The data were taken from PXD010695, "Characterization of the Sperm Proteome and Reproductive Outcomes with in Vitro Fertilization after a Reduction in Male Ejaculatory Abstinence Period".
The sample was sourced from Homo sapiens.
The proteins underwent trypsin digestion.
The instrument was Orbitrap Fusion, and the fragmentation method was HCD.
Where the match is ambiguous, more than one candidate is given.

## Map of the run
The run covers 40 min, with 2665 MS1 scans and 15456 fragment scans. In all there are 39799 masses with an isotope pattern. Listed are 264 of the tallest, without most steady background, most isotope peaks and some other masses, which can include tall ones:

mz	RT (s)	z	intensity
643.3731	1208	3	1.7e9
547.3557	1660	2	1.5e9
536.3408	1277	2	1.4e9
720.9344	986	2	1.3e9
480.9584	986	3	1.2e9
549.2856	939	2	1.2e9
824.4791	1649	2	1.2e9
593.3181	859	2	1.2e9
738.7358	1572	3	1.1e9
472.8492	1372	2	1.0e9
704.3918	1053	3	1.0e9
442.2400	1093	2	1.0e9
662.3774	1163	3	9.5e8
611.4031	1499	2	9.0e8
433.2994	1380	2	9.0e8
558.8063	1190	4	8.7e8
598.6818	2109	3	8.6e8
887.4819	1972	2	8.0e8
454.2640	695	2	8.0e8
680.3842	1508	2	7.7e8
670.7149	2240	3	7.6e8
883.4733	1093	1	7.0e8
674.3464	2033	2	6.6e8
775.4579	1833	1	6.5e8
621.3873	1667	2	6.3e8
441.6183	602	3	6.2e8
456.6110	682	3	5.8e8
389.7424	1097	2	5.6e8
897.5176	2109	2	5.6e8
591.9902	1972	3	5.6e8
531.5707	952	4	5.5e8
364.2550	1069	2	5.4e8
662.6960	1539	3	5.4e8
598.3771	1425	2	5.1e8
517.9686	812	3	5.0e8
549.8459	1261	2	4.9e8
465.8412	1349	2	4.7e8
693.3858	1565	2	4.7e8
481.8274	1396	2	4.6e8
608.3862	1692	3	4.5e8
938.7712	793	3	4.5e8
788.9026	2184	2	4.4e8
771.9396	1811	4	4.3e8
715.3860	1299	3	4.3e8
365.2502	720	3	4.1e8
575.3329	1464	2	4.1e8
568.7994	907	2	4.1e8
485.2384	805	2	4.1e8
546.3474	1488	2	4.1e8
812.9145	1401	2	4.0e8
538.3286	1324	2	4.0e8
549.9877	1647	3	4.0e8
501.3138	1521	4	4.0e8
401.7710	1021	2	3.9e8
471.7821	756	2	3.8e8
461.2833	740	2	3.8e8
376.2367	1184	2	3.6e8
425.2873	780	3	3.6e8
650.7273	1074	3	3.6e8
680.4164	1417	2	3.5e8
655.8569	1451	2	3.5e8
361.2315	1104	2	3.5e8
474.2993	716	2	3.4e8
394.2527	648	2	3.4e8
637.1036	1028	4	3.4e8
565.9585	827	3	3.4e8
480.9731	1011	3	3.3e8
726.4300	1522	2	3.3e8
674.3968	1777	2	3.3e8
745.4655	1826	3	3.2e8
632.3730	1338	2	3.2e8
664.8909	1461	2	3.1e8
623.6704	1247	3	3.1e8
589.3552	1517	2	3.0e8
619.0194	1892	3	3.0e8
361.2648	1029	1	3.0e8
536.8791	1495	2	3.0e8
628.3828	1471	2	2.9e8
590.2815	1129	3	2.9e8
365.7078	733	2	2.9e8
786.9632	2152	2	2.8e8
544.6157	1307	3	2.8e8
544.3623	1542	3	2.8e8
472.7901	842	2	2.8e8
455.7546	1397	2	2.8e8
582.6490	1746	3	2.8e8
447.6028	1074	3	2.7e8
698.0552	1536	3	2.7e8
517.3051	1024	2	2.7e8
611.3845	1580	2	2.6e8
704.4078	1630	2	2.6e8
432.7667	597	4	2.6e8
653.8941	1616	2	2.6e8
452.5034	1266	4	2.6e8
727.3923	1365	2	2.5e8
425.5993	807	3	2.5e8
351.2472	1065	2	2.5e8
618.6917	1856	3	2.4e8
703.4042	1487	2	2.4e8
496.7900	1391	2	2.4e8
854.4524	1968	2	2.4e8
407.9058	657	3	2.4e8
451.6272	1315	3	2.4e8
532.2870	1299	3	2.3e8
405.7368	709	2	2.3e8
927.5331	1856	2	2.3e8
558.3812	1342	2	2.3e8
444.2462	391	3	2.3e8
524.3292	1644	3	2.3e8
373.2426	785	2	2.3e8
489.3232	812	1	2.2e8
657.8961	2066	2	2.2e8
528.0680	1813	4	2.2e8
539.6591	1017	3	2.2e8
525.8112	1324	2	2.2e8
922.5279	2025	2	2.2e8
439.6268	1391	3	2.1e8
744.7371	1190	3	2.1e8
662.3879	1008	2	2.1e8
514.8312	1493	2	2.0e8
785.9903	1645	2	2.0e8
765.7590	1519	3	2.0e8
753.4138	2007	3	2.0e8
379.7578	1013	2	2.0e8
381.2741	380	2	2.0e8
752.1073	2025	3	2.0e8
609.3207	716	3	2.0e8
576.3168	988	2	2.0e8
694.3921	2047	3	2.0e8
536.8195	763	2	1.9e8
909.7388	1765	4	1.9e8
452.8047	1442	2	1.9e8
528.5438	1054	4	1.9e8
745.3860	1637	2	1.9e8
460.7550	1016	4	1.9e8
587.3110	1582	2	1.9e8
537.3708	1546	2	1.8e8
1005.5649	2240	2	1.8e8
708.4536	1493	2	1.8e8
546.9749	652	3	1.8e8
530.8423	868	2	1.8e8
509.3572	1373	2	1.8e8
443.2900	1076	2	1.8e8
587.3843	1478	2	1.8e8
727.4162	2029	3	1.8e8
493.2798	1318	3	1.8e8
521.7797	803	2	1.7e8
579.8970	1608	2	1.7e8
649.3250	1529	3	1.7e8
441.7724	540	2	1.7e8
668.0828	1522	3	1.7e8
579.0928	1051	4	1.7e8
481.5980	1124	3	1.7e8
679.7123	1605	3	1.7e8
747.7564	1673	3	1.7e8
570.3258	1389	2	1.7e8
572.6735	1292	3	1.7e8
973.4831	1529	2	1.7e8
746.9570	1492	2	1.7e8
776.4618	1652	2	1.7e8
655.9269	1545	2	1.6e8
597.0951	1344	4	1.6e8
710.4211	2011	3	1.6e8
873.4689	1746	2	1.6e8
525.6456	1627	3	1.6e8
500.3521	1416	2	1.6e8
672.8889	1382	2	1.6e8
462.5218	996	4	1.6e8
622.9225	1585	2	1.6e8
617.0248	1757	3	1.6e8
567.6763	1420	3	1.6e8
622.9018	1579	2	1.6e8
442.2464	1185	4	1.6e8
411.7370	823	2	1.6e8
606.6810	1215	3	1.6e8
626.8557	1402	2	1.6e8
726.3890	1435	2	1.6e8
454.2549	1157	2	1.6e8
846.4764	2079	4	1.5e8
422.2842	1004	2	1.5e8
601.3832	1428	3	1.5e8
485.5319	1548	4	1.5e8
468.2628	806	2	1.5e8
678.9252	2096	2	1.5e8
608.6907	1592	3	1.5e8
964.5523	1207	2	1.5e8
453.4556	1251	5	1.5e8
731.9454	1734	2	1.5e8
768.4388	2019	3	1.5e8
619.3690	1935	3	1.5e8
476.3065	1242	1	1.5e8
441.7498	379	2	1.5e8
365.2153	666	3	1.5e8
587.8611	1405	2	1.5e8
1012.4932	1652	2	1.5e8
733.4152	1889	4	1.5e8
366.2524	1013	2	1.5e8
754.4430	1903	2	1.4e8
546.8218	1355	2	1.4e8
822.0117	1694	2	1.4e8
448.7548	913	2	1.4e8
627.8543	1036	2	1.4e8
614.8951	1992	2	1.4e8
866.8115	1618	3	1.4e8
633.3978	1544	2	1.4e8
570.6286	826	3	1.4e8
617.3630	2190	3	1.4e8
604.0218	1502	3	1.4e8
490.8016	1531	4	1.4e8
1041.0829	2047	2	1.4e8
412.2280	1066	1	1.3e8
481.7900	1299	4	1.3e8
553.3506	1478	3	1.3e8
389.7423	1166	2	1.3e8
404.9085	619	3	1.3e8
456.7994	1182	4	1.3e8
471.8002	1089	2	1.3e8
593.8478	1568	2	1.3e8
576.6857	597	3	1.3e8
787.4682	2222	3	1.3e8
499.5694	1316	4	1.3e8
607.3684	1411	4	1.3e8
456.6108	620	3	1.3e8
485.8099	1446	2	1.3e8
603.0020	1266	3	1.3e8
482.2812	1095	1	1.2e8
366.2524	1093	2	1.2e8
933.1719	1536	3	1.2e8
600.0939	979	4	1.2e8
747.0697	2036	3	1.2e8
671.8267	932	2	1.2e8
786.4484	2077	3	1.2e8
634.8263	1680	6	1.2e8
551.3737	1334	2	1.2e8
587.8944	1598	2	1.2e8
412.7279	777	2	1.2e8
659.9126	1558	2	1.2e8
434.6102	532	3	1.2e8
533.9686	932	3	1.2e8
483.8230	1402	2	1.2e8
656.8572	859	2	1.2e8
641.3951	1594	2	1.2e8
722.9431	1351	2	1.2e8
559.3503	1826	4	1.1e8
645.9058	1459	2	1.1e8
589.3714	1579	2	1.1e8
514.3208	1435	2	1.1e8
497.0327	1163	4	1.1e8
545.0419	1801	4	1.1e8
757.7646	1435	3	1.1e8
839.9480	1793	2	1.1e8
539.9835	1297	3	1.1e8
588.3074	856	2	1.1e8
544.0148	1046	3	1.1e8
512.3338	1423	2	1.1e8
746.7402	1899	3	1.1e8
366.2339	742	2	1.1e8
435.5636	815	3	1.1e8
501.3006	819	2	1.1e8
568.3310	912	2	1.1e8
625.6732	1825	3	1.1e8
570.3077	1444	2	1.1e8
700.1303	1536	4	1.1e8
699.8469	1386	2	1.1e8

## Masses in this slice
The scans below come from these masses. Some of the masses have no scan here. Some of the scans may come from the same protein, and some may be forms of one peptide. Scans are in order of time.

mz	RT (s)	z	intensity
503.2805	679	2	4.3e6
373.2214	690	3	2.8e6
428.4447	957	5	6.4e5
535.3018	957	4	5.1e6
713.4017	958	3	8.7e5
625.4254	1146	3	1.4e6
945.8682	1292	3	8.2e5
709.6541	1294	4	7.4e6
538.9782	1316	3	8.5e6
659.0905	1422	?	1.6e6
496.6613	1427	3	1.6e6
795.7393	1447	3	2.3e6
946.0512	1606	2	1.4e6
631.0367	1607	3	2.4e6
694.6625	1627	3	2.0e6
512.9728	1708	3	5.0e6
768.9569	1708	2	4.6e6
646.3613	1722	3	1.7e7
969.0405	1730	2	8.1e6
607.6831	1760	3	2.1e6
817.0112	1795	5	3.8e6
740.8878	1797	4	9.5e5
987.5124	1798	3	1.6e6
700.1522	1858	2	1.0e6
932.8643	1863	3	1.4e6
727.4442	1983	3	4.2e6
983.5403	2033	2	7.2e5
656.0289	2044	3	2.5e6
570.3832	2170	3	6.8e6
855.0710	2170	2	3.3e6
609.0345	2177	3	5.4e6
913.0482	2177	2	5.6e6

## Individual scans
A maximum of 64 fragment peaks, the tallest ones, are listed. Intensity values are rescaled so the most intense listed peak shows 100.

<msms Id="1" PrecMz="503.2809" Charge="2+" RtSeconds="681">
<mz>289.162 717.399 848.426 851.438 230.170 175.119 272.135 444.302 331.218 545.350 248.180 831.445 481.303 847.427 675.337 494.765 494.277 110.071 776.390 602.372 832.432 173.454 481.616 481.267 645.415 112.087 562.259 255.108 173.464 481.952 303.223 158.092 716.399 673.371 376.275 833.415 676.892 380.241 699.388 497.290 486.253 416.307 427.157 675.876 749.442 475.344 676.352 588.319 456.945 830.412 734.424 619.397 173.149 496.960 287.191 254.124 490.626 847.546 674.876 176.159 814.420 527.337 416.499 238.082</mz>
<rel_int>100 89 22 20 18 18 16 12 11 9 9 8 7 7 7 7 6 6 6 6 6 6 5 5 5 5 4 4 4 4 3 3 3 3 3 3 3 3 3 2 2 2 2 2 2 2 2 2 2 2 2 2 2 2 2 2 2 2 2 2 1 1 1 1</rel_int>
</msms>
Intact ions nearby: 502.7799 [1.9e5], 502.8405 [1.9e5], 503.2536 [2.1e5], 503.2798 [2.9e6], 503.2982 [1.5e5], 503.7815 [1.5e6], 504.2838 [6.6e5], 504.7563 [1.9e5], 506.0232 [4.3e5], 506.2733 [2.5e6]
Fragment annotation: 175.119 -> y1, 289.162 -> y2, 562.259 -> y5, 675.337 -> y6, 331.218 -> b1, 444.302 -> b2, 545.350 -> b3, 602.372 -> b4, 717.399 -> b5, 831.445 -> b6, 158.092 -> y1-NH3, 272.135 -> y2-NH3, 527.337 -> b3-H2O, 699.388 -> b5-H2O, 814.420 -> b6-NH3, 303.223 -> a1, 416.307 -> a2, 494.277 -> prec-H2O^2, 494.765 -> prec-NH3^2, 112.087 -> Imm-R-NH3, 230.170 -> whole tag
Peptide matches:
1) [TMT6plex]-TLTGN[Deamidated]NR: firm
Source protein: Zona pellucida-binding protein 2 (ZPBP2, Q6X784)

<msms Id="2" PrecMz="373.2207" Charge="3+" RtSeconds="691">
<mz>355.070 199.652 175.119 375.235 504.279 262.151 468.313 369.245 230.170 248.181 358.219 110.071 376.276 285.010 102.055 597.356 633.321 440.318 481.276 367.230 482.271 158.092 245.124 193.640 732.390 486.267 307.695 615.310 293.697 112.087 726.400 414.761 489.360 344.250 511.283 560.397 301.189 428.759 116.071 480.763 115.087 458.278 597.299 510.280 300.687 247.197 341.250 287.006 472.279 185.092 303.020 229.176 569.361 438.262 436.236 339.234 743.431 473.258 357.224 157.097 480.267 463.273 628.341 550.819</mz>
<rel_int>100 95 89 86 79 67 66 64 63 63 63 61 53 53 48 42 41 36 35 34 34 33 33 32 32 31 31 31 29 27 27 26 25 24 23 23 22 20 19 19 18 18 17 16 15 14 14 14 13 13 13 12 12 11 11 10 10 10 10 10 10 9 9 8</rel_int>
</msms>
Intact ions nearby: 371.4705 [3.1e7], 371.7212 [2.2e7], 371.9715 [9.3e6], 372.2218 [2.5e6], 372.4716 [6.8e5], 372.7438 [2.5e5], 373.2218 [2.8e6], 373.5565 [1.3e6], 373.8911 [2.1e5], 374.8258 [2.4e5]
Fragment annotation: 175.119 -> y1, 262.151 -> y2, 375.235 -> y3, 504.279 -> y4, 633.321 -> y5, 732.390 -> y6, 193.640 -> b1^2, 307.695 -> b3^2, 743.431 -> b4, 428.759 -> b5^2, 472.279 -> b6^2, 158.092 -> y1-NH3, 245.124 -> y2-NH3, 357.224 -> y3-H2O, 486.267 -> y4-H2O, 615.310 -> y5-H2O, 468.313 -> b2-NH3, 597.356 -> b3-NH3, 726.400 -> b4-NH3, 463.273 -> b6-H2O^2, 102.055 -> Imm-E, 112.087 -> Imm-R-NH3, 230.170 -> whole tag
Peptide matches:
1) [TMT6plex]-RVEELSR: good

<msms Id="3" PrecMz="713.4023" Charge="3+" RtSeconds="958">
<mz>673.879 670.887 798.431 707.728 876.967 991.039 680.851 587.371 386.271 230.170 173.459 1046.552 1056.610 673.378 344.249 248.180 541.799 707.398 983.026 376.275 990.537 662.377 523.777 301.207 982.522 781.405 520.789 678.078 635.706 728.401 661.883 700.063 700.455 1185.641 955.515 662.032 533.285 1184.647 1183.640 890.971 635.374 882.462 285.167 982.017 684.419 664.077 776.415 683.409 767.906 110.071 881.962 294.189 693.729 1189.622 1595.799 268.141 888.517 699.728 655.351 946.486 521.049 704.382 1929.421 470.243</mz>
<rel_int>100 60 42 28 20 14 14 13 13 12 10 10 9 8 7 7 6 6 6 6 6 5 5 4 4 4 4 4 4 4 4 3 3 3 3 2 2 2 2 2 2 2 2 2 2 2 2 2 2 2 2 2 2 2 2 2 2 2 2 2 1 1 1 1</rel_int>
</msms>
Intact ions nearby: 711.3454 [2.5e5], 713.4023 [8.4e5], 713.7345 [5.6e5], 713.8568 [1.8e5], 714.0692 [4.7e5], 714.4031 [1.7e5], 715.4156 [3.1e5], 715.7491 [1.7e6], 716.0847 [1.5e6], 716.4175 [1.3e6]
Fragment annotation: 376.275 -> y1, 587.371 -> y3, 294.189 -> y3^2, 700.455 -> y4, 888.517 -> y6, 1056.610 -> y8, 670.887 -> y10^2, 728.401 -> y11^2, 876.967 -> y14^2, 386.271 -> b1, 683.409 -> b4, 798.431 -> b5, 541.799 -> b7^2, 776.415 -> b12^2, 881.962 -> b14^2, 662.377 -> y10-NH3^2, 781.405 -> b5-NH3, 533.285 -> b7-NH3^2, 767.906 -> b12-NH3^2, 707.398 -> prec-H2O^3, 707.728 -> prec-NH3^3, 285.167 -> internal QR, 470.243 -> internal PAGML, 230.170 -> whole tag, 882.462 -> b14^2 isotope
Peptide matches:
1) [TMT6plex]-RPAEDQRPAGMLPNK[TMT6plex]: firm
Source protein: Protein SPATA31F1 (SPATA31F1, Q6ZU69)

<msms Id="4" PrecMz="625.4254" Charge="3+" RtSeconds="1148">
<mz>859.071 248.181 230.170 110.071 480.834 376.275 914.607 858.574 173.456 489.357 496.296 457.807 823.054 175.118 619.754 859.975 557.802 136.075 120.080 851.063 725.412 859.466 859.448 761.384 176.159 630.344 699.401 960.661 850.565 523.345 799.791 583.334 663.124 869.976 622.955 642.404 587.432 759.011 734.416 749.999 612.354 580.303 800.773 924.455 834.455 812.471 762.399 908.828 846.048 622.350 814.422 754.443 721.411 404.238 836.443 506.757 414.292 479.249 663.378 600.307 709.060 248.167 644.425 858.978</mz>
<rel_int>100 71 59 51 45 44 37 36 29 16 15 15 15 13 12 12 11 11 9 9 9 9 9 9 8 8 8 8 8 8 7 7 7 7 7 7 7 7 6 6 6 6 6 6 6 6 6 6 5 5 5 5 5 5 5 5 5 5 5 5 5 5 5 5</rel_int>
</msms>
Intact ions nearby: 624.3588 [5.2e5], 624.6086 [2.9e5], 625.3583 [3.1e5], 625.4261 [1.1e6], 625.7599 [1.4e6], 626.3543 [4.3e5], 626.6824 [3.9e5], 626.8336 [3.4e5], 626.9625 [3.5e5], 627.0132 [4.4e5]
Fragment annotation: 376.275 -> y1, 960.661 -> y4, 480.834 -> y4^2, 644.425 -> y7^2, 587.432 -> b1, 914.607 -> b4, 457.807 -> b4^2, 749.999 -> b7^2, 619.754 -> prec-NH3^3, 230.170 -> whole tag
Peptide matches:
1) [TMT6plex]-K[TMT6plex]IVDNLK[TMT6plex]K[TMT6plex]: fair
Source protein: Cilia- and flagella-associated protein 44 (CFAP44, Q96MT7), if the peptide is right

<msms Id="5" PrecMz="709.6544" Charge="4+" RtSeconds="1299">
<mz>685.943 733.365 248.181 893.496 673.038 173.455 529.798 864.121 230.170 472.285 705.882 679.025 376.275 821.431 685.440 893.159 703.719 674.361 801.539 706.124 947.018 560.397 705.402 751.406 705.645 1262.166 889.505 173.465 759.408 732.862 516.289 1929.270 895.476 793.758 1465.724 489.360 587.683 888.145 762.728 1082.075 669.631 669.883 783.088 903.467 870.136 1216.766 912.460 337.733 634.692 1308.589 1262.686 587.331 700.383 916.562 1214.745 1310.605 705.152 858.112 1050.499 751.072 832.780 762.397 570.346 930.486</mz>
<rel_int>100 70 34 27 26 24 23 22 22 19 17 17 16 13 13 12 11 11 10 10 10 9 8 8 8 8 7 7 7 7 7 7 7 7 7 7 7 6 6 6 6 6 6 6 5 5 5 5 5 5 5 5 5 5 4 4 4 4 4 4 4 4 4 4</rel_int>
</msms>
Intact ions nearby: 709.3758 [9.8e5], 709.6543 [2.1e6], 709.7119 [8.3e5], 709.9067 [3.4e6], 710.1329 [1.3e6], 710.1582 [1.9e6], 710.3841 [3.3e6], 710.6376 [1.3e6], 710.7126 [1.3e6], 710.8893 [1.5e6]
Fragment annotation: 376.275 -> y1, 489.360 -> y2, 560.397 -> y3, 801.539 -> y5, 916.562 -> y6, 685.943 -> y8^2, 889.505 -> y11^2, 947.018 -> y12^2, 337.733 -> b2^2, 472.285 -> b5^2, 529.798 -> b6^2, 1465.724 -> b9, 733.365 -> b9^2, 679.025 -> b12^3, 759.408 -> b14^3, 783.088 -> b15^3, 705.152 -> prec-H2O^4, 705.402 -> prec-NH3^4, 570.346 -> internal DPK[TMT6plex], 230.170 -> whole tag
Peptide matches:
1) [TMT6plex]-SK[TMT6plex]PGDDYEDPK[TMT6plex]DLQAIK[TMT6plex]: firm
Source protein: Cilia- and flagella-associated protein 44 (CFAP44, Q96MT7)

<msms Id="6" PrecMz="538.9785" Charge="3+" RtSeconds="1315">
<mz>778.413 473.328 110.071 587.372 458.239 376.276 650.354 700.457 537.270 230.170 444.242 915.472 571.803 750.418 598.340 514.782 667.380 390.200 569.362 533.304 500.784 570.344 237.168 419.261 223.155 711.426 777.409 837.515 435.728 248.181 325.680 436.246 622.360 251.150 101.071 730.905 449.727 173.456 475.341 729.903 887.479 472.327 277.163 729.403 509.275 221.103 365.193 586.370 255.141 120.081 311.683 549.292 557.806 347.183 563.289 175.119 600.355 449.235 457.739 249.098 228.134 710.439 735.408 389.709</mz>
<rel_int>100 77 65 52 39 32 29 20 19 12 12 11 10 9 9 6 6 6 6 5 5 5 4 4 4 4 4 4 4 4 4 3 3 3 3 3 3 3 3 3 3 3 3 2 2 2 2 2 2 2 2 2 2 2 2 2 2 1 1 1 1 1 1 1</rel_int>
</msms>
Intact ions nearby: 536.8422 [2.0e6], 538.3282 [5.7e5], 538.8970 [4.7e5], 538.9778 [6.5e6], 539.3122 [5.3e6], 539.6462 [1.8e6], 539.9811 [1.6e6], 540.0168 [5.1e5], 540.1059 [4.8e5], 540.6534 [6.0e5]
Fragment annotation: 376.276 -> y1, 473.328 -> y2, 237.168 -> y2^2, 587.372 -> y3, 700.457 -> y4, 837.515 -> y5, 419.261 -> y5^2, 390.200 -> b1, 537.270 -> b2, 650.354 -> b3, 778.413 -> b4, 915.472 -> b5, 458.239 -> b5^2, 514.782 -> b6^2, 571.803 -> b7^2, 569.362 -> y3-H2O, 570.344 -> y3-NH3, 449.235 -> b5-H2O^2, 449.727 -> b5-NH3^2, 563.289 -> b7-NH3^2, 509.275 -> a2, 622.360 -> a3, 750.418 -> a4, 887.479 -> a5, 533.304 -> prec-NH3^3, 223.155 -> internal HI-CO, 228.134 -> internal IN, 251.150 -> internal HI, 365.193 -> internal HIN, 101.071 -> Imm-Q, 110.071 -> Imm-H, 120.081 -> Imm-F, 230.170 -> whole tag
Peptide matches:
1) [TMT6plex]-C[Carbamidomethyl]FLQHINPK[TMT6plex]: firm
Source protein: Protein SPATA31F1 (SPATA31F1, Q6ZU69)

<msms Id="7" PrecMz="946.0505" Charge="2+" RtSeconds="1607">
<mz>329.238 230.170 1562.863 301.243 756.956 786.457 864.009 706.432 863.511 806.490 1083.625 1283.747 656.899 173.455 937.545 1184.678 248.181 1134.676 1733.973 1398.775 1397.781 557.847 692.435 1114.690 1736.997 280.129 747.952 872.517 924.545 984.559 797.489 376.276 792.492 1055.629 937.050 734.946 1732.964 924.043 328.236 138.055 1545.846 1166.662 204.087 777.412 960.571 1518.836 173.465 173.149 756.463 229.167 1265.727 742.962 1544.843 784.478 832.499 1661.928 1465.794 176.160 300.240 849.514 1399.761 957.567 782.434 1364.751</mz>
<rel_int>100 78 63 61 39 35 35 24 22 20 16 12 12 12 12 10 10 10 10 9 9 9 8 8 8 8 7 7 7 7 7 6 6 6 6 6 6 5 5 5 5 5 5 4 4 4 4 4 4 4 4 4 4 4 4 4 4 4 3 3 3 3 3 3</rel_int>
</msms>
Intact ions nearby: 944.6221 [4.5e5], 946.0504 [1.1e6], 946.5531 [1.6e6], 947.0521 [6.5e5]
Fragment annotation: 280.129 -> y2, 777.412 -> y7, 1134.676 -> y8, 1364.751 -> y10, 1562.863 -> y12, 329.238 -> b1, 1114.690 -> b6, 557.847 -> b6^2, 656.899 -> b8^2, 706.432 -> b9^2, 756.956 -> b10^2, 806.490 -> b11^2, 863.511 -> b12^2, 1544.843 -> y12-H2O, 1545.846 -> y12-NH3, 747.952 -> b10-H2O^2, 797.489 -> b11-H2O^2, 301.243 -> a1, 937.050 -> prec-H2O^2, 937.545 -> prec-NH3^2, 786.457 -> internal PTTEK[TMT6plex], 230.170 -> whole tag, 864.009 -> b12^2 isotope
Peptide matches:
1) [TMT6plex]-VPTTEK[TMT6plex]PTVTVNF: firm
Source protein: Eukaryotic translation initiation factor 4 gamma 1 (EIF4G1, Q04637)

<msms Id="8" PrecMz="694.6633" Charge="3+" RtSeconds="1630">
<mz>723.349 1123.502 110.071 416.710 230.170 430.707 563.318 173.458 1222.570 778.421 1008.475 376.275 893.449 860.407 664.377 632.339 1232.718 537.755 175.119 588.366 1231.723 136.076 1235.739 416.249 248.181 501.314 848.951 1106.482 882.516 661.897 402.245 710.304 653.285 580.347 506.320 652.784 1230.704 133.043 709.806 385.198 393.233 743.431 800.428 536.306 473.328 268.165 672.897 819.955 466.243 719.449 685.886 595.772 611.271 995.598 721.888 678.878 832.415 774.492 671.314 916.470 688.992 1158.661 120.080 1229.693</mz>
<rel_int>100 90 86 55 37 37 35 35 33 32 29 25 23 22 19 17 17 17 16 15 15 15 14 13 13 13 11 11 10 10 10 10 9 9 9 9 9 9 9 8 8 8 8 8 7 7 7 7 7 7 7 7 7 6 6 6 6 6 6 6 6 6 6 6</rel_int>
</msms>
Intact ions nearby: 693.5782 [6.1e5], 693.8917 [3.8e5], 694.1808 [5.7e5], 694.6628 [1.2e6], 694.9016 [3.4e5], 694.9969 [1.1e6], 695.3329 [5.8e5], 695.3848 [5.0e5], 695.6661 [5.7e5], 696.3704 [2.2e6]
Fragment annotation: 175.119 -> y1, 402.245 -> y3, 501.314 -> y4, 664.377 -> y5, 778.421 -> y6, 893.449 -> y7, 1008.475 -> y8, 1123.502 -> y9, 1222.570 -> y10, 416.249 -> b1, 563.318 -> b2, 723.349 -> b3, 860.407 -> b4, 430.707 -> b4^2, 537.755 -> b6^2, 652.784 -> b8^2, 709.806 -> b9^2, 1106.482 -> y9-NH3, 671.314 -> y11-H2O^2, 832.415 -> a4, 688.992 -> prec-NH3^3, 110.071 -> Imm-H, 120.080 -> Imm-F, 133.043 -> Imm-C(cam), 136.076 -> Imm-Y, 230.170 -> whole tag, 653.285 -> b8^2 isotope, 710.304 -> b9^2 isotope
Peptide matches:
1) [TMT6plex]-WFC[Carbamidomethyl]HVDDDNYVNLR: firm
Source protein: Beta-1,3-N-acetylglucosaminyltransferase lunatic fringe (LFNG, Q8NES3)

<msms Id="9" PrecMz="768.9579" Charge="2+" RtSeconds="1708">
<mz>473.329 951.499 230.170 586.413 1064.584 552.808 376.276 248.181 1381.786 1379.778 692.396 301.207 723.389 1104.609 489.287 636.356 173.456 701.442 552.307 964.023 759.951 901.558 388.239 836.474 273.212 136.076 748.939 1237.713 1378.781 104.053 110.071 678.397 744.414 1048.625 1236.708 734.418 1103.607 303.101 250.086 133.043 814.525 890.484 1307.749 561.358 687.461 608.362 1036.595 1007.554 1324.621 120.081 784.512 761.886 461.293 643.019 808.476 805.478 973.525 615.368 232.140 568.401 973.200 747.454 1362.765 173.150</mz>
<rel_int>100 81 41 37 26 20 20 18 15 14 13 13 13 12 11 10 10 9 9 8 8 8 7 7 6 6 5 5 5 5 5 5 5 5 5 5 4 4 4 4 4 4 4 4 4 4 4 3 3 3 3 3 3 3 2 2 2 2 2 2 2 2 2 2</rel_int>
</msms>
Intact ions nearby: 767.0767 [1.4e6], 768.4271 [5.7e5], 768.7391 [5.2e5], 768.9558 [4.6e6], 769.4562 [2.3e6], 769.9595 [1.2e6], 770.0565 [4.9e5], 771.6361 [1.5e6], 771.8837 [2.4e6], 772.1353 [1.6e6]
Fragment annotation: 376.276 -> y1, 473.329 -> y2, 586.413 -> y3, 701.442 -> y4, 814.525 -> y5, 901.558 -> y6, 1048.625 -> y7, 1236.708 -> y9, 301.207 -> b1, 388.239 -> b2, 489.287 -> b3, 636.356 -> b4, 723.389 -> b5, 836.474 -> b6, 951.499 -> b7, 1064.584 -> b8, 568.401 -> y3-H2O, 273.212 -> a1, 461.293 -> a3, 608.362 -> a4, 808.476 -> a6, 1036.595 -> a8, 759.951 -> prec-H2O^2, 120.081 -> Imm-F, 230.170 -> whole tag, 1237.713 -> y9 isotope
Peptide matches:
1) [TMT6plex]-ASTFSLDIPK[TMT6plex]: firm
Source protein: Cilia- and flagella-associated protein 44 (CFAP44, Q96MT7)

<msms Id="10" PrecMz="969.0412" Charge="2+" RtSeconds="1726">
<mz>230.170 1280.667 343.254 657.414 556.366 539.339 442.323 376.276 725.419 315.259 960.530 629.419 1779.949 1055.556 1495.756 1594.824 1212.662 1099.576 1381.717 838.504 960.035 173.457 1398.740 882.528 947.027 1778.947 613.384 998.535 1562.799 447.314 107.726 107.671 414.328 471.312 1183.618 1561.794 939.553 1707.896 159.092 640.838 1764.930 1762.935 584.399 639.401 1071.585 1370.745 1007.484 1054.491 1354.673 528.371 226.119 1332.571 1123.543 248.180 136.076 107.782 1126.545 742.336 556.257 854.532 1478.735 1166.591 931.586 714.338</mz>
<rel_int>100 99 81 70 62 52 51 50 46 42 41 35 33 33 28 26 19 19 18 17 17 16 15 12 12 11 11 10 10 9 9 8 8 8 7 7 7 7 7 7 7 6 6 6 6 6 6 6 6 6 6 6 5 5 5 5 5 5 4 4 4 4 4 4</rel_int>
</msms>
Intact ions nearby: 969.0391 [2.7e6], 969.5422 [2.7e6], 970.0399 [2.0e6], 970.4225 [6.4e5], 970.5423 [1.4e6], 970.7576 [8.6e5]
Fragment annotation: 376.276 -> y1, 539.339 -> y2, 725.419 -> y3, 838.504 -> y4, 998.535 -> y5, 1055.556 -> y6, 1183.618 -> y7, 1280.667 -> y8, 640.838 -> y8^2, 1381.717 -> y9, 1495.756 -> y10, 1594.824 -> y11, 343.254 -> b1, 442.323 -> b2, 556.366 -> b3, 657.414 -> b4, 882.528 -> b6, 939.553 -> b7, 1099.576 -> b8, 1212.662 -> b9, 1398.740 -> b10, 1561.794 -> b11, 1166.591 -> y7-NH3, 1478.735 -> y10-NH3, 639.401 -> b4-H2O, 315.259 -> a1, 414.328 -> a2, 528.371 -> a3, 629.419 -> a4, 854.532 -> a6, 1071.585 -> a8, 1370.745 -> a10, 960.035 -> prec-H2O^2, 960.530 -> prec-NH3^2, 226.119 -> internal PQ, 556.257 -> internal PQGC[Carbamidomethyl]L, 742.336 -> internal PQGC[Carbamidomethyl]LW, 136.076 -> Imm-Y, 159.092 -> Imm-W, 230.170 -> whole tag, 1562.799 -> b11 isotope
Peptide matches:
1) [TMT6plex]-IVNTPQGC[Carbamidomethyl]LWYK[TMT6plex]: firm
Source protein: Nardilysin (NRDC, O43847)

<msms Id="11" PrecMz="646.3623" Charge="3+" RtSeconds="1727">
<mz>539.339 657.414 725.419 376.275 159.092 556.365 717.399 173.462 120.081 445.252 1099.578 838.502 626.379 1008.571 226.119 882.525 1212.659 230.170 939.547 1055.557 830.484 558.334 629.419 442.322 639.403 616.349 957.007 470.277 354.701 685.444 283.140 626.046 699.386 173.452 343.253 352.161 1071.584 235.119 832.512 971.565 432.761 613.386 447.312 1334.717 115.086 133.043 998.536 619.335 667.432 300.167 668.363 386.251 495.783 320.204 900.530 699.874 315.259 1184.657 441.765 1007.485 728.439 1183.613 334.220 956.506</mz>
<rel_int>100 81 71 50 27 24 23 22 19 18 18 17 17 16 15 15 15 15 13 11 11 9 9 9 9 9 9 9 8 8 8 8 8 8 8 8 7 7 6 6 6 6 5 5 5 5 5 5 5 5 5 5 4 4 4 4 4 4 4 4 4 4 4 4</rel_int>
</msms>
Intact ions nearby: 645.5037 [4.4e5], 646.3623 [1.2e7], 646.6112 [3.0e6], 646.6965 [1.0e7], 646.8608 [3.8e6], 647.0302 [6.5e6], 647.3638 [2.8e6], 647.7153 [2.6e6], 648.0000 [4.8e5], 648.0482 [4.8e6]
The same neutral mass as scan 10, in a different charge state and at about the same time. The peaks in common include that scan's b9, y1, y2, y3, y4, y5, y6 and y7.
Fragment annotation: 376.275 -> y1, 539.339 -> y2, 725.419 -> y3, 838.502 -> y4, 998.536 -> y5, 1055.557 -> y6, 1183.613 -> y7, 343.253 -> b1, 442.322 -> b2, 556.365 -> b3, 657.414 -> b4, 882.525 -> b6, 939.547 -> b7, 1099.578 -> b8, 1212.659 -> b9, 354.701 -> y3-NH3^2, 639.403 -> b4-H2O, 315.259 -> a1, 629.419 -> a4, 1071.584 -> a8, 226.119 -> internal PQ, 283.140 -> internal PQG, 133.043 -> Imm-C(cam), 159.092 -> Imm-W, 230.170 -> whole tag
Peptide matches:
1) [TMT6plex]-IVNTPQGC[Carbamidomethyl]LWYK[TMT6plex]: firm
Source protein: Nardilysin (NRDC, O43847)

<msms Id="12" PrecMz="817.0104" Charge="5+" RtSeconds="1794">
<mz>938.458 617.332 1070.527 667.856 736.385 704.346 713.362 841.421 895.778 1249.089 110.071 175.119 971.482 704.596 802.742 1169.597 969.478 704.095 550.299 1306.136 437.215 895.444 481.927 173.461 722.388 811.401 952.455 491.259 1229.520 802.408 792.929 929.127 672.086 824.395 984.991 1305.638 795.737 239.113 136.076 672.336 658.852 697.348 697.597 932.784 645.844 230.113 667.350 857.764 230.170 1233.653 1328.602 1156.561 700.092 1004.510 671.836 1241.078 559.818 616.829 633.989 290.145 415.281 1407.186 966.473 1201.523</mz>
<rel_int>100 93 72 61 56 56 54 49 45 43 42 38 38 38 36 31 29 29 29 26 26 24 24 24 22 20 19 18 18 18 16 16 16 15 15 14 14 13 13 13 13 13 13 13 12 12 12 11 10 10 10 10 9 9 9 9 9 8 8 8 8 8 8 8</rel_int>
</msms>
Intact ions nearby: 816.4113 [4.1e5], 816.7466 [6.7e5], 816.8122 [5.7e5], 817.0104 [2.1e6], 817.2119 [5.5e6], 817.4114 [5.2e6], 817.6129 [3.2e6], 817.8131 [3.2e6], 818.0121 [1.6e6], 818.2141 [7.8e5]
Fragment annotation: 175.119 -> y1, 290.145 -> y2, 437.215 -> y3, 550.299 -> y4, 713.362 -> y5, 841.421 -> y6, 969.478 -> y7, 1070.527 -> y8, 1169.597 -> y9, 1249.089 -> y20^2, 1305.638 -> y21^2, 415.281 -> b3^2, 559.818 -> b5^2, 1233.653 -> b6, 617.332 -> b6^2, 667.856 -> b7^2, 736.385 -> b8^2, 491.259 -> b8^3, 792.929 -> b9^2, 633.989 -> b12^3, 895.444 -> b18^3, 1407.186 -> b19^2, 938.458 -> b19^3, 971.482 -> b20^3, 1004.510 -> b21^3, 824.395 -> y6-NH3, 952.455 -> y7-NH3, 658.852 -> b7-H2O^2, 230.113 -> internal TQ, 239.113 -> internal TH, 110.071 -> Imm-H, 136.076 -> Imm-Y, 230.170 -> whole tag, 895.778 -> b18^3 isotope, 1306.136 -> y21^2 isotope
Peptide matches:
1) [TMT6plex]-LK[TMT6plex]EC[Carbamidomethyl]EDTHLGEEVDRNWNEVVTQQYLFDR: firm
Source protein: Nardilysin (NRDC, O43847)

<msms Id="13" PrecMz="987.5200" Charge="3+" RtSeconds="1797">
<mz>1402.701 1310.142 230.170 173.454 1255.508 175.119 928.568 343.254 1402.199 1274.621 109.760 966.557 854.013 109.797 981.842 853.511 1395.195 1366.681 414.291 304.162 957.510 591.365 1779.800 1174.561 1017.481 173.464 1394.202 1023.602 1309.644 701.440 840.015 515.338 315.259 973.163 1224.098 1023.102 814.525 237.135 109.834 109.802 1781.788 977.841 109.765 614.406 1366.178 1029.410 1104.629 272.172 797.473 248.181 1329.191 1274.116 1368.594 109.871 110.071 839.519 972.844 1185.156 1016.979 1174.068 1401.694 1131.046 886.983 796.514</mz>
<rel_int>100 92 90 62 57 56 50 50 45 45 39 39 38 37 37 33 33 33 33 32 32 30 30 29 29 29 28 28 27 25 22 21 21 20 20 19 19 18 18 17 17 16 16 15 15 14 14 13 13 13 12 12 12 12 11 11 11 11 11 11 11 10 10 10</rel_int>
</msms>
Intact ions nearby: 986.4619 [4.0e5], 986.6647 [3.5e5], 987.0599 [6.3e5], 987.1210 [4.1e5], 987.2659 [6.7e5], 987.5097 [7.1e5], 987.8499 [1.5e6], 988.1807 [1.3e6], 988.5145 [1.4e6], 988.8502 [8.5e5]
Fragment annotation: 175.119 -> y1, 304.162 -> y2, 1029.410 -> y7, 1255.508 -> y9, 1368.594 -> y10, 1779.800 -> y14, 1016.979 -> y16^2, 1174.068 -> y19^2, 1274.116 -> y21^2, 1309.644 -> y22^2, 343.254 -> b1, 414.291 -> b2, 515.338 -> b3, 614.406 -> b4, 701.440 -> b5, 814.525 -> b6, 928.568 -> b7, 591.365 -> b9^2, 853.511 -> b14^2, 966.557 -> b16^2, 1023.102 -> b17^2, 1104.629 -> b18^2, 1329.191 -> b21^2, 796.514 -> b6-H2O, 315.259 -> a1, 981.842 -> prec-NH3^3, 230.170 -> whole tag, 854.013 -> b14^2 isotope, 1023.602 -> b17^2 isotope, 1174.561 -> y19^2 isotope
Peptide matches:
1) [TMT6plex]-LATVSLNPRPLNSLPELYC[Carbamidomethyl]C[Carbamidomethyl]EER: good
Source protein: Protein SPMIP3 (SPMIP3, Q5SVJ3)

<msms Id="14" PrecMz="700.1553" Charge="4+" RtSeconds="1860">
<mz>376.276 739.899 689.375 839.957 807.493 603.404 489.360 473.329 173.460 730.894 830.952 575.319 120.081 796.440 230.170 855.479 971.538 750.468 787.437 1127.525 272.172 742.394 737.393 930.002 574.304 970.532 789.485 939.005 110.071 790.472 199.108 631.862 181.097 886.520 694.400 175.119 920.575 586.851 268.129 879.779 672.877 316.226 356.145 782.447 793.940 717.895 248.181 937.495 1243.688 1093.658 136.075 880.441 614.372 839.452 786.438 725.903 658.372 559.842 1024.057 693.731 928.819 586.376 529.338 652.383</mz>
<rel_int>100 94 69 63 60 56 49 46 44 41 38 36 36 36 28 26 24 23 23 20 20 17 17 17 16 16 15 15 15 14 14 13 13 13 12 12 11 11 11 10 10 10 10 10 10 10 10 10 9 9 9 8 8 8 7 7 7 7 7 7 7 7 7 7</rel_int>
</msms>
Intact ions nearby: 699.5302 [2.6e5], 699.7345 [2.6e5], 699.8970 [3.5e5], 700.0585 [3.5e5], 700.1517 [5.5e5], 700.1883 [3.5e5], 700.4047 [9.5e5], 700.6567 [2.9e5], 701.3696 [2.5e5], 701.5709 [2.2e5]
Fragment annotation: 376.276 -> y1, 489.360 -> y2, 603.404 -> y3, 750.468 -> y4, 807.493 -> y5, 920.575 -> y6, 559.842 -> y8^2, 575.319 -> b6^2, 631.862 -> b7^2, 689.375 -> b8^2, 739.899 -> b9^2, 796.440 -> b10^2, 839.957 -> b11^2, 939.005 -> b13^2, 1024.057 -> b15^2, 586.376 -> y3-NH3, 790.472 -> y5-NH3, 730.894 -> b9-H2O^2, 787.437 -> b10-H2O^2, 830.952 -> b11-H2O^2, 930.002 -> b13-H2O^2, 181.097 -> internal PT-H2O, 199.108 -> internal PT, 120.081 -> Imm-F, 230.170 -> whole tag
Peptide matches:
1) [TMT6plex]-K[TMT6plex]FNGEDIDTISPTLGFNIK[TMT6plex] with an M+1 precursor: good
Source protein: ADP-ribosylation factor-like protein 2 (ARL2, P36404)

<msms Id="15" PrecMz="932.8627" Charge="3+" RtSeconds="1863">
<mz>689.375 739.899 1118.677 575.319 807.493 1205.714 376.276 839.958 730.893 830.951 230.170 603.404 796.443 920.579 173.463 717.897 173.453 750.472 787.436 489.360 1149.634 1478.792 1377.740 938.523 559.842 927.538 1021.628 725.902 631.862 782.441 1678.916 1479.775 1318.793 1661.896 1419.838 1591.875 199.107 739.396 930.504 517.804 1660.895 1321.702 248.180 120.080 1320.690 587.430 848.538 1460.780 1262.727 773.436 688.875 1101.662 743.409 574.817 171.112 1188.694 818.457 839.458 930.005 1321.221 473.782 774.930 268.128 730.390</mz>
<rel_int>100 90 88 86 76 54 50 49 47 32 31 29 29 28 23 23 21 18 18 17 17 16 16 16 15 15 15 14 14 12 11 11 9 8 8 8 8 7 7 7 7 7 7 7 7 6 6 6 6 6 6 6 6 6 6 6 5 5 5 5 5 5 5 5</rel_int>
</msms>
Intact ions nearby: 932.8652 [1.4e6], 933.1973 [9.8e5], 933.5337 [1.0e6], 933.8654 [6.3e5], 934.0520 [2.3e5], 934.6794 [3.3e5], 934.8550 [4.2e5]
Fragment annotation: 376.276 -> y1, 489.360 -> y2, 603.404 -> y3, 750.472 -> y4, 807.493 -> y5, 920.579 -> y6, 1021.628 -> y7, 1118.677 -> y8, 559.842 -> y8^2, 1205.714 -> y9, 1318.793 -> y10, 1419.838 -> y11, 587.430 -> b1, 848.538 -> b3, 517.804 -> b5^2, 1149.634 -> b6, 575.319 -> b6^2, 1262.727 -> b7, 631.862 -> b7^2, 1377.740 -> b8, 689.375 -> b8^2, 1478.792 -> b9, 739.899 -> b9^2, 1591.875 -> b10, 796.443 -> b10^2, 1678.916 -> b11, 839.958 -> b11^2, 1101.662 -> y8-NH3, 1188.694 -> y9-NH3, 1460.780 -> b9-H2O, 730.893 -> b9-H2O^2, 787.436 -> b10-H2O^2, 1660.895 -> b11-H2O, 830.951 -> b11-H2O^2, 930.005 -> b13-H2O^2, 171.112 -> internal LG, 199.107 -> internal PT, 120.080 -> Imm-F, 230.170 -> whole tag, 930.504 -> b13-H2O^2 isotope, 1661.896 -> b11-H2O isotope
Peptide matches:
1) [TMT6plex]-K[TMT6plex]FNGEDIDTISPTLGFNIK[TMT6plex]: firm
Source protein: ADP-ribosylation factor-like protein 2 (ARL2, P36404)

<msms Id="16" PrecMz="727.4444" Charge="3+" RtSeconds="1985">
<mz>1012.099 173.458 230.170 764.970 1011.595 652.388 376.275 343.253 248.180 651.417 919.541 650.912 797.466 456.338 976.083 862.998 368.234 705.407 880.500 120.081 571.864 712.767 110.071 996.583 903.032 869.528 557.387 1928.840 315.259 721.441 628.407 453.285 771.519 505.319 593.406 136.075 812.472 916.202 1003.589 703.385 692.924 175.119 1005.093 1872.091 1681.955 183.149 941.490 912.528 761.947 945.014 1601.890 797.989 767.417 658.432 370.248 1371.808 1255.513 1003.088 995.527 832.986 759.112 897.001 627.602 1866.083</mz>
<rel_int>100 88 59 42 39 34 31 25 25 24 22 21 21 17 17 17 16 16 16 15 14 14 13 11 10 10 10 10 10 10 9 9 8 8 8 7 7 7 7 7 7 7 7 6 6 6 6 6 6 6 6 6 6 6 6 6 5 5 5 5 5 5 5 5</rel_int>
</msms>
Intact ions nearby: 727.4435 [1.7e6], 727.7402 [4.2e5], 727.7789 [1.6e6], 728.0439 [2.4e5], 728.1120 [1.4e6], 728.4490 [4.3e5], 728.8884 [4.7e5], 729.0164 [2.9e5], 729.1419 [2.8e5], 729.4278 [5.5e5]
Fragment annotation: 376.275 -> y1, 505.319 -> y2, 652.388 -> y3, 767.417 -> y4, 880.500 -> y5, 995.527 -> y6, 705.407 -> y8^2, 761.947 -> y9^2, 812.472 -> y10^2, 862.998 -> y11^2, 919.541 -> y12^2, 343.253 -> b1, 456.338 -> b2, 557.387 -> b3, 658.432 -> b4, 771.519 -> b5, 593.406 -> b7^2, 650.912 -> b8^2, 764.970 -> b10^2, 903.032 -> b12^2, 315.259 -> a1, 721.441 -> prec-H2O^3, 120.081 -> Imm-F, 230.170 -> whole tag, 651.417 -> b8^2 isotope
Peptide matches:
1) [TMT6plex]-LLTTIGK[TMT6plex]DLDFEK[TMT6plex]: firm
Source protein: Eukaryotic translation initiation factor 4 gamma 1 (EIF4G1, Q04637) (or a close relative)

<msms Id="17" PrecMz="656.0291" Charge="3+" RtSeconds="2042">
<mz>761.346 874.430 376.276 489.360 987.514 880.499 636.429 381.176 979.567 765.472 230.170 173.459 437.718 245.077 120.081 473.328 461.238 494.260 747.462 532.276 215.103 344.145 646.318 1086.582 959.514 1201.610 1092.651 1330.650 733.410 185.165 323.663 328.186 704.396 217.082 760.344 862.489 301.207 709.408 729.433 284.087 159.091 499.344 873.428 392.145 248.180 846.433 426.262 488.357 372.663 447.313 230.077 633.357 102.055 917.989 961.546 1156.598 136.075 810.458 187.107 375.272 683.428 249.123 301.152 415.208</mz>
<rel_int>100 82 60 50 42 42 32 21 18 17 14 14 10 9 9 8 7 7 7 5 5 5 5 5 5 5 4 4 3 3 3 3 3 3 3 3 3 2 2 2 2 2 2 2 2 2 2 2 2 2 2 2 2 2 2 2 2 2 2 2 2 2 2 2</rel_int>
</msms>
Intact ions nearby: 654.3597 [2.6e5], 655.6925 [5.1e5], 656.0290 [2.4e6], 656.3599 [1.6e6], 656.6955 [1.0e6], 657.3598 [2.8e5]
Fragment annotation: 376.276 -> y1, 489.360 -> y2, 636.429 -> y3, 765.472 -> y4, 880.499 -> y5, 979.567 -> y6, 1092.651 -> y7, 301.207 -> b1, 461.238 -> b2, 532.276 -> b3, 646.318 -> b4, 761.346 -> b5, 874.430 -> b6, 987.514 -> b7, 1086.582 -> b8, 1201.610 -> b9, 1330.650 -> b10, 747.462 -> y4-H2O, 862.489 -> y5-H2O, 846.433 -> a6, 959.514 -> a7, 187.107 -> internal VD-CO, 215.103 -> internal VD, 217.082 -> internal DE-CO, 230.077 -> internal ND, 245.077 -> internal DE, 328.186 -> internal LVD, 344.145 -> internal VDE, 392.145 -> internal DEF, 102.055 -> Imm-E, 120.081 -> Imm-F, 230.170 -> whole tag
Peptide matches:
1) [TMT6plex]-AC[Carbamidomethyl]ANDLLVDEFLK[TMT6plex]: firm
Source protein: Mitogen-activated protein kinase kinase kinase 5 (MAP3K5, Q99683)

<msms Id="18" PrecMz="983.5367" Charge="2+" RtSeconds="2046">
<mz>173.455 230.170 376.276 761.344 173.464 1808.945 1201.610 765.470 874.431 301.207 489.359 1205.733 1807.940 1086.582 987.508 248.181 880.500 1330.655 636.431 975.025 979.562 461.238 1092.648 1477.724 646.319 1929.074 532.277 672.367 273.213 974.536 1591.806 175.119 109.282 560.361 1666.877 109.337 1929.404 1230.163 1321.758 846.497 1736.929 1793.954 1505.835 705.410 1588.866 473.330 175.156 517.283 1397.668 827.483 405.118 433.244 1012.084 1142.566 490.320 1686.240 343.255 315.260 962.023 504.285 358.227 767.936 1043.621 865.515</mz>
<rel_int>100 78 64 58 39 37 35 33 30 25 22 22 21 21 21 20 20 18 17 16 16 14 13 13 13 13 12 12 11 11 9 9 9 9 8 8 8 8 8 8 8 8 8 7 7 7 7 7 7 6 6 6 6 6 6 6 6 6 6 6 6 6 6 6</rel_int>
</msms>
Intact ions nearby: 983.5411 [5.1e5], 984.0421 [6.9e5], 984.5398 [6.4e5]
Same neutral mass as scan 17, in a different charge state and at about the same time. Shared peaks include scan 17's b10, y1, y2, y3, y4, y5, y6 and y7.
Fragment annotation: 376.276 -> y1, 489.359 -> y2, 636.431 -> y3, 765.470 -> y4, 880.500 -> y5, 979.562 -> y6, 1092.648 -> y7, 1205.733 -> y8, 1505.835 -> y11, 301.207 -> b1, 461.238 -> b2, 532.277 -> b3, 646.319 -> b4, 761.344 -> b5, 874.431 -> b6, 987.508 -> b7, 1086.582 -> b8, 1201.610 -> b9, 1330.655 -> b10, 1477.724 -> b11, 273.213 -> a1, 433.244 -> a2, 504.285 -> a3, 974.536 -> prec-H2O^2, 975.025 -> prec-NH3^2, 230.170 -> whole tag
Peptide matches:
1) [TMT6plex]-AC[Carbamidomethyl]ANDLLVDEFLK[TMT6plex]: firm
Source protein: Mitogen-activated protein kinase kinase kinase 5 (MAP3K5, Q99683)

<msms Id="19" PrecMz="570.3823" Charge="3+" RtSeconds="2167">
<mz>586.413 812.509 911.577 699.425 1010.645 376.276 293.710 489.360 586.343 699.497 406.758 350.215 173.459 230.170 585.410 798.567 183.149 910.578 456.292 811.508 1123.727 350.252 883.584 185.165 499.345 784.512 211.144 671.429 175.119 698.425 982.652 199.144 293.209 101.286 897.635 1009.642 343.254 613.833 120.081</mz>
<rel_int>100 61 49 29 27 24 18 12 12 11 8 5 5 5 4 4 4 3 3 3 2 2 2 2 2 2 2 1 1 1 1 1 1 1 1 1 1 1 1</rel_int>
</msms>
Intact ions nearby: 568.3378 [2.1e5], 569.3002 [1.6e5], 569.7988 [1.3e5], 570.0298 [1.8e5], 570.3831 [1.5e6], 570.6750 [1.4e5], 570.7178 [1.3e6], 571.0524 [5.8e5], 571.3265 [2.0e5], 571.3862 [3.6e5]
Fragment annotation: 376.276 -> y1, 489.360 -> y2, 586.413 -> y3, 293.710 -> y3^2, 699.497 -> y4, 350.252 -> y4^2, 798.567 -> y5, 897.635 -> y6, 343.254 -> b1, 586.343 -> b3, 699.425 -> b4, 812.509 -> b5, 911.577 -> b6, 1010.645 -> b7, 1123.727 -> b8, 671.429 -> a4, 784.512 -> a5, 883.584 -> a6, 982.652 -> a7, 183.149 -> internal IP-CO, 199.144 -> internal VV, 211.144 -> internal IP, 230.170 -> whole tag
Peptide matches:
1) [TMT6plex]-LNELLVVIPLK[TMT6plex]: firm
Source protein: Cilia- and flagella-associated protein 44 (CFAP44, Q96MT7)

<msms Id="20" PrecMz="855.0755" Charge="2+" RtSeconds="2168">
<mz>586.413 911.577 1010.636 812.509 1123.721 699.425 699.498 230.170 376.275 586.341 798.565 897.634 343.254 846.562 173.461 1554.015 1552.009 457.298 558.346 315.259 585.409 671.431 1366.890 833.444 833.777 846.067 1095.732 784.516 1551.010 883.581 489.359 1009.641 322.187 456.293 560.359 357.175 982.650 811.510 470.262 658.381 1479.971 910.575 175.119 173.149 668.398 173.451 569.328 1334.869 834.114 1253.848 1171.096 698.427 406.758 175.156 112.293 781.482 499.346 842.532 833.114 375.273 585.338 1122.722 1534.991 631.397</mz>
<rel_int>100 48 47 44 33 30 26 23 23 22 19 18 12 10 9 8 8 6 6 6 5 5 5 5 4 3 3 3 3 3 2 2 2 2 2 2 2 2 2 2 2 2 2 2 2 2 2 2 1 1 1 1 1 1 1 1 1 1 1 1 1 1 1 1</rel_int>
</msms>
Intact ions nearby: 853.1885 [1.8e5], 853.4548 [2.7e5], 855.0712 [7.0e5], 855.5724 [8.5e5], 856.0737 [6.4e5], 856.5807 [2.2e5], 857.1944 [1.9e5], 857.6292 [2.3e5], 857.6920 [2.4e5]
Same neutral mass as scan 19, in a different charge state and at about the same time. Shared peaks include scan 19's b6, b8, y1, y2, y3, y4, y5 and y6.
Fragment annotation: 376.275 -> y1, 489.359 -> y2, 586.413 -> y3, 699.498 -> y4, 798.565 -> y5, 897.634 -> y6, 1366.890 -> y10, 343.254 -> b1, 457.298 -> b2, 586.341 -> b3, 699.425 -> b4, 812.509 -> b5, 911.577 -> b6, 1123.721 -> b8, 315.259 -> a1, 558.346 -> a3, 671.431 -> a4, 784.516 -> a5, 883.581 -> a6, 1095.732 -> a8, 846.067 -> prec-H2O^2, 846.562 -> prec-NH3^2, 357.175 -> internal NEL, 470.262 -> internal NELL, 230.170 -> whole tag
Peptide matches:
1) [TMT6plex]-LNELLVVIPLK[TMT6plex]: firm
Source protein: Cilia- and flagella-associated protein 44 (CFAP44, Q96MT7)

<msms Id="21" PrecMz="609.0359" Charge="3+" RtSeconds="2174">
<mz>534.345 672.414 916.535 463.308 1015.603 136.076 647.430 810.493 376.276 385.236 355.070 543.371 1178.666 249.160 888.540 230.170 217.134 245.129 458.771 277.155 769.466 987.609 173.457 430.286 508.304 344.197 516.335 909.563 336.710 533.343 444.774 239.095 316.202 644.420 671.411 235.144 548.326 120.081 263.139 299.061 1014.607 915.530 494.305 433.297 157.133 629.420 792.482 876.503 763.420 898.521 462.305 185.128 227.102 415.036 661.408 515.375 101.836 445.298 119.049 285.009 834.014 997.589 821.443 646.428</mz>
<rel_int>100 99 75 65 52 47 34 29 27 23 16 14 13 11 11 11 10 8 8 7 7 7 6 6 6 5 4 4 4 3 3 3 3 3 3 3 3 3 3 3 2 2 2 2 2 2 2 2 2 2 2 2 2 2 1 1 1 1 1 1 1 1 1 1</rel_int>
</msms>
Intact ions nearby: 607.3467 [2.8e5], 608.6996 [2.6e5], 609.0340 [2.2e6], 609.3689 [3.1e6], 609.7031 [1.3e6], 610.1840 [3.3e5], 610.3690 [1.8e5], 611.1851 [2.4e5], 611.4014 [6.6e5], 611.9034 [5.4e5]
Fragment annotation: 376.276 -> y1, 463.308 -> y2, 534.345 -> y3, 647.430 -> y4, 810.493 -> y5, 909.563 -> y6, 430.286 -> b2, 543.371 -> b3, 672.414 -> b4, 769.466 -> b5, 916.535 -> b6, 1015.603 -> b7, 1178.666 -> b8, 445.298 -> y2-H2O, 516.335 -> y3-H2O, 629.420 -> y4-H2O, 792.482 -> y5-H2O, 898.521 -> b6-H2O, 997.589 -> b7-H2O, 515.375 -> a3, 644.420 -> a4, 888.540 -> a6, 987.609 -> a7, 157.133 -> internal LA-CO, 185.128 -> internal LA, 217.134 -> internal PF-CO, 227.102 -> internal EP, 235.144 -> internal VY-CO, 245.129 -> internal PF, 249.160 -> internal YL-CO, 263.139 -> internal VY, 277.155 -> internal YL, 344.197 -> internal PFV, 120.081 -> Imm-F, 136.076 -> Imm-Y, 230.170 -> whole tag
Peptide matches:
1) [TMT6plex]-SLLEPFVYLASK[TMT6plex]: firm
Source protein: NF-kappa-B inhibitor-interacting Ras-like protein 2 (NKIRAS2, Q9NYR9)

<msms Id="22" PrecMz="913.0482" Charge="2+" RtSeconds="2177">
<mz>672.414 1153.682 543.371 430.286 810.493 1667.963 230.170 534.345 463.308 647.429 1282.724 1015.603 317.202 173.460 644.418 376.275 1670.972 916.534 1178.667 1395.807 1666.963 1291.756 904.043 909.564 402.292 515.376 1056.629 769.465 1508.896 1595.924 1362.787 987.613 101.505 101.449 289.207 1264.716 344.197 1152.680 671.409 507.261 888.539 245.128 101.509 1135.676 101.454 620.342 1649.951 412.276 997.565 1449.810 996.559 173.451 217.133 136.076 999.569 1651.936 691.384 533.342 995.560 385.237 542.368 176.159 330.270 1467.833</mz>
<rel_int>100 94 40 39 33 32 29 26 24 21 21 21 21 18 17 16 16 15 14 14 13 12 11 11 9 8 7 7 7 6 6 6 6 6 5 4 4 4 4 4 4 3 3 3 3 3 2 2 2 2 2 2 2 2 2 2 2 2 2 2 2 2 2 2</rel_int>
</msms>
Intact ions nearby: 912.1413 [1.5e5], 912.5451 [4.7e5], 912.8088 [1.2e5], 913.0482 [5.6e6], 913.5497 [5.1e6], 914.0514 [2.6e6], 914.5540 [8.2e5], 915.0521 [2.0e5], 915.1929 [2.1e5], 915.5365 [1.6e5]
The same neutral mass as scan 21, in a different charge state and at about the same time. Shared peaks include that scan's b7, b8, y1, y2, y3, y4, y5 and y6.
Fragment annotation: 376.275 -> y1, 463.308 -> y2, 534.345 -> y3, 647.429 -> y4, 810.493 -> y5, 909.564 -> y6, 1056.629 -> y7, 1153.682 -> y8, 1282.724 -> y9, 1395.807 -> y10, 1508.896 -> y11, 317.202 -> b1, 430.286 -> b2, 543.371 -> b3, 672.414 -> b4, 769.465 -> b5, 916.534 -> b6, 1015.603 -> b7, 1178.667 -> b8, 1291.756 -> b9, 1362.787 -> b10, 1449.810 -> b11, 1135.676 -> y8-H2O, 1264.716 -> y9-H2O, 412.276 -> b2-H2O, 289.207 -> a1, 402.292 -> a2, 515.376 -> a3, 644.418 -> a4, 888.539 -> a6, 987.613 -> a7, 904.043 -> prec-H2O^2, 217.133 -> internal PF-CO, 245.128 -> internal PF, 344.197 -> internal PFV, 507.261 -> internal PFVY, 620.342 -> internal PFVYL, 691.384 -> internal PFVYLA, 136.076 -> Imm-Y, 230.170 -> whole tag
Peptide matches:
1) [TMT6plex]-SLLEPFVYLASK[TMT6plex]: firm
Source protein: NF-kappa-B inhibitor-interacting Ras-like protein 2 (NKIRAS2, Q9NYR9)

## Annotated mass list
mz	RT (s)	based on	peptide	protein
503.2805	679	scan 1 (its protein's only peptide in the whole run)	[TMT6plex]-TLTGN[Deamidated]NR	ZPBP2 (rests on one peptide)
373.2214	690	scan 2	[TMT6plex]-RVEELSR	-
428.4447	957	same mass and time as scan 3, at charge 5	[TMT6plex]-RPAEDQRPAGMLPNK[TMT6plex]	SPATA31F1
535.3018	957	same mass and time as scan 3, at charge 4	[TMT6plex]-RPAEDQRPAGMLPNK[TMT6plex]	SPATA31F1
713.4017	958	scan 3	[TMT6plex]-RPAEDQRPAGMLPNK[TMT6plex]	SPATA31F1
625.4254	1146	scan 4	[TMT6plex]-K[TMT6plex]IVDNLK[TMT6plex]K[TMT6plex] (uncertain)	CFAP44, if the peptide is right
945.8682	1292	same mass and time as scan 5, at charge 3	[TMT6plex]-SK[TMT6plex]PGDDYEDPK[TMT6plex]DLQAIK[TMT6plex]	CFAP44
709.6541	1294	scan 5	[TMT6plex]-SK[TMT6plex]PGDDYEDPK[TMT6plex]DLQAIK[TMT6plex]	CFAP44
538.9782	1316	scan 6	[TMT6plex]-C[Carbamidomethyl]FLQHINPK[TMT6plex]	SPATA31F1
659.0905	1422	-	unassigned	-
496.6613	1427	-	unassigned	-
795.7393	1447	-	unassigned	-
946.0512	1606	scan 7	[TMT6plex]-VPTTEK[TMT6plex]PTVTVNF	EIF4G1
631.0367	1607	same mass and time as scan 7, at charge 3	[TMT6plex]-VPTTEK[TMT6plex]PTVTVNF	EIF4G1
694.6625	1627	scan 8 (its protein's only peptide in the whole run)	[TMT6plex]-WFC[Carbamidomethyl]HVDDDNYVNLR	LFNG (rests on one peptide)
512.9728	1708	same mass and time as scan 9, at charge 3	[TMT6plex]-ASTFSLDIPK[TMT6plex]	CFAP44
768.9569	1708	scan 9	[TMT6plex]-ASTFSLDIPK[TMT6plex]	CFAP44
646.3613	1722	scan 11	[TMT6plex]-IVNTPQGC[Carbamidomethyl]LWYK[TMT6plex]	NRDC
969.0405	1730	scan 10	[TMT6plex]-IVNTPQGC[Carbamidomethyl]LWYK[TMT6plex]	NRDC
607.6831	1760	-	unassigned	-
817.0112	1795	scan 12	[TMT6plex]-LK[TMT6plex]EC[Carbamidomethyl]EDTHLGEEVDRNWNEVVTQQYLFDR	NRDC
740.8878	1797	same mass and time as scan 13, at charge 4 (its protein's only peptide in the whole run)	[TMT6plex]-LATVSLNPRPLNSLPELYC[Carbamidomethyl]C[Carbamidomethyl]EER	SPMIP3 (rests on one peptide)
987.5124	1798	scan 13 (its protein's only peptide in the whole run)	[TMT6plex]-LATVSLNPRPLNSLPELYC[Carbamidomethyl]C[Carbamidomethyl]EER	SPMIP3 (rests on one peptide)
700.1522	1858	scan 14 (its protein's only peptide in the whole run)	[TMT6plex]-K[TMT6plex]FNGEDIDTISPTLGFNIK[TMT6plex] with an M+1 precursor	ARL2 (rests on one peptide)
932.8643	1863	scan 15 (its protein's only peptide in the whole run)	[TMT6plex]-K[TMT6plex]FNGEDIDTISPTLGFNIK[TMT6plex]	ARL2 (rests on one peptide)
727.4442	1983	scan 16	[TMT6plex]-LLTTIGK[TMT6plex]DLDFEK[TMT6plex]	EIF4G1 (or a close relative)
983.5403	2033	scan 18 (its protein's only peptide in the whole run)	[TMT6plex]-AC[Carbamidomethyl]ANDLLVDEFLK[TMT6plex]	MAP3K5 (rests on one peptide)
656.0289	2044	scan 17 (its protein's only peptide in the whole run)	[TMT6plex]-AC[Carbamidomethyl]ANDLLVDEFLK[TMT6plex]	MAP3K5 (rests on one peptide)
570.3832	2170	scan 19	[TMT6plex]-LNELLVVIPLK[TMT6plex]	CFAP44
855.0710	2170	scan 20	[TMT6plex]-LNELLVVIPLK[TMT6plex]	CFAP44
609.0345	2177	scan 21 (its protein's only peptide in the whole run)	[TMT6plex]-SLLEPFVYLASK[TMT6plex]	NKIRAS2 (rests on one peptide)
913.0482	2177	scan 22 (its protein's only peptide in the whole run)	[TMT6plex]-SLLEPFVYLASK[TMT6plex]	NKIRAS2 (rests on one peptide)

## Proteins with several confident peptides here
- Scans 3 and 6: 2 peptides of Protein SPATA31F1 (SPATA31F1, Q6ZU69). These scans cover residues 1077-1091 and 1217-1225 of its 1335 residues.
- Scans 5, 9, 19 and 20: 3 peptides of Cilia- and flagella-associated protein 44 (CFAP44, Q96MT7). These scans cover residues 1149-1165, 1329-1338 and 1612-1622 of its 1854 residues. Scan 4 may belong here too.
- Scans 7 and 16: 2 peptides of Eukaryotic translation initiation factor 4 gamma 1 (EIF4G1, Q04637). These scans cover residues 827-839 and 938-950 of its 1599 residues. 1 of the peptides could also come from a close relative.
- Scans 10, 11 and 12: 2 peptides of Nardilysin (NRDC, O43847). These scans cover residues 683-694 and 1024-1052 of its 1151 residues.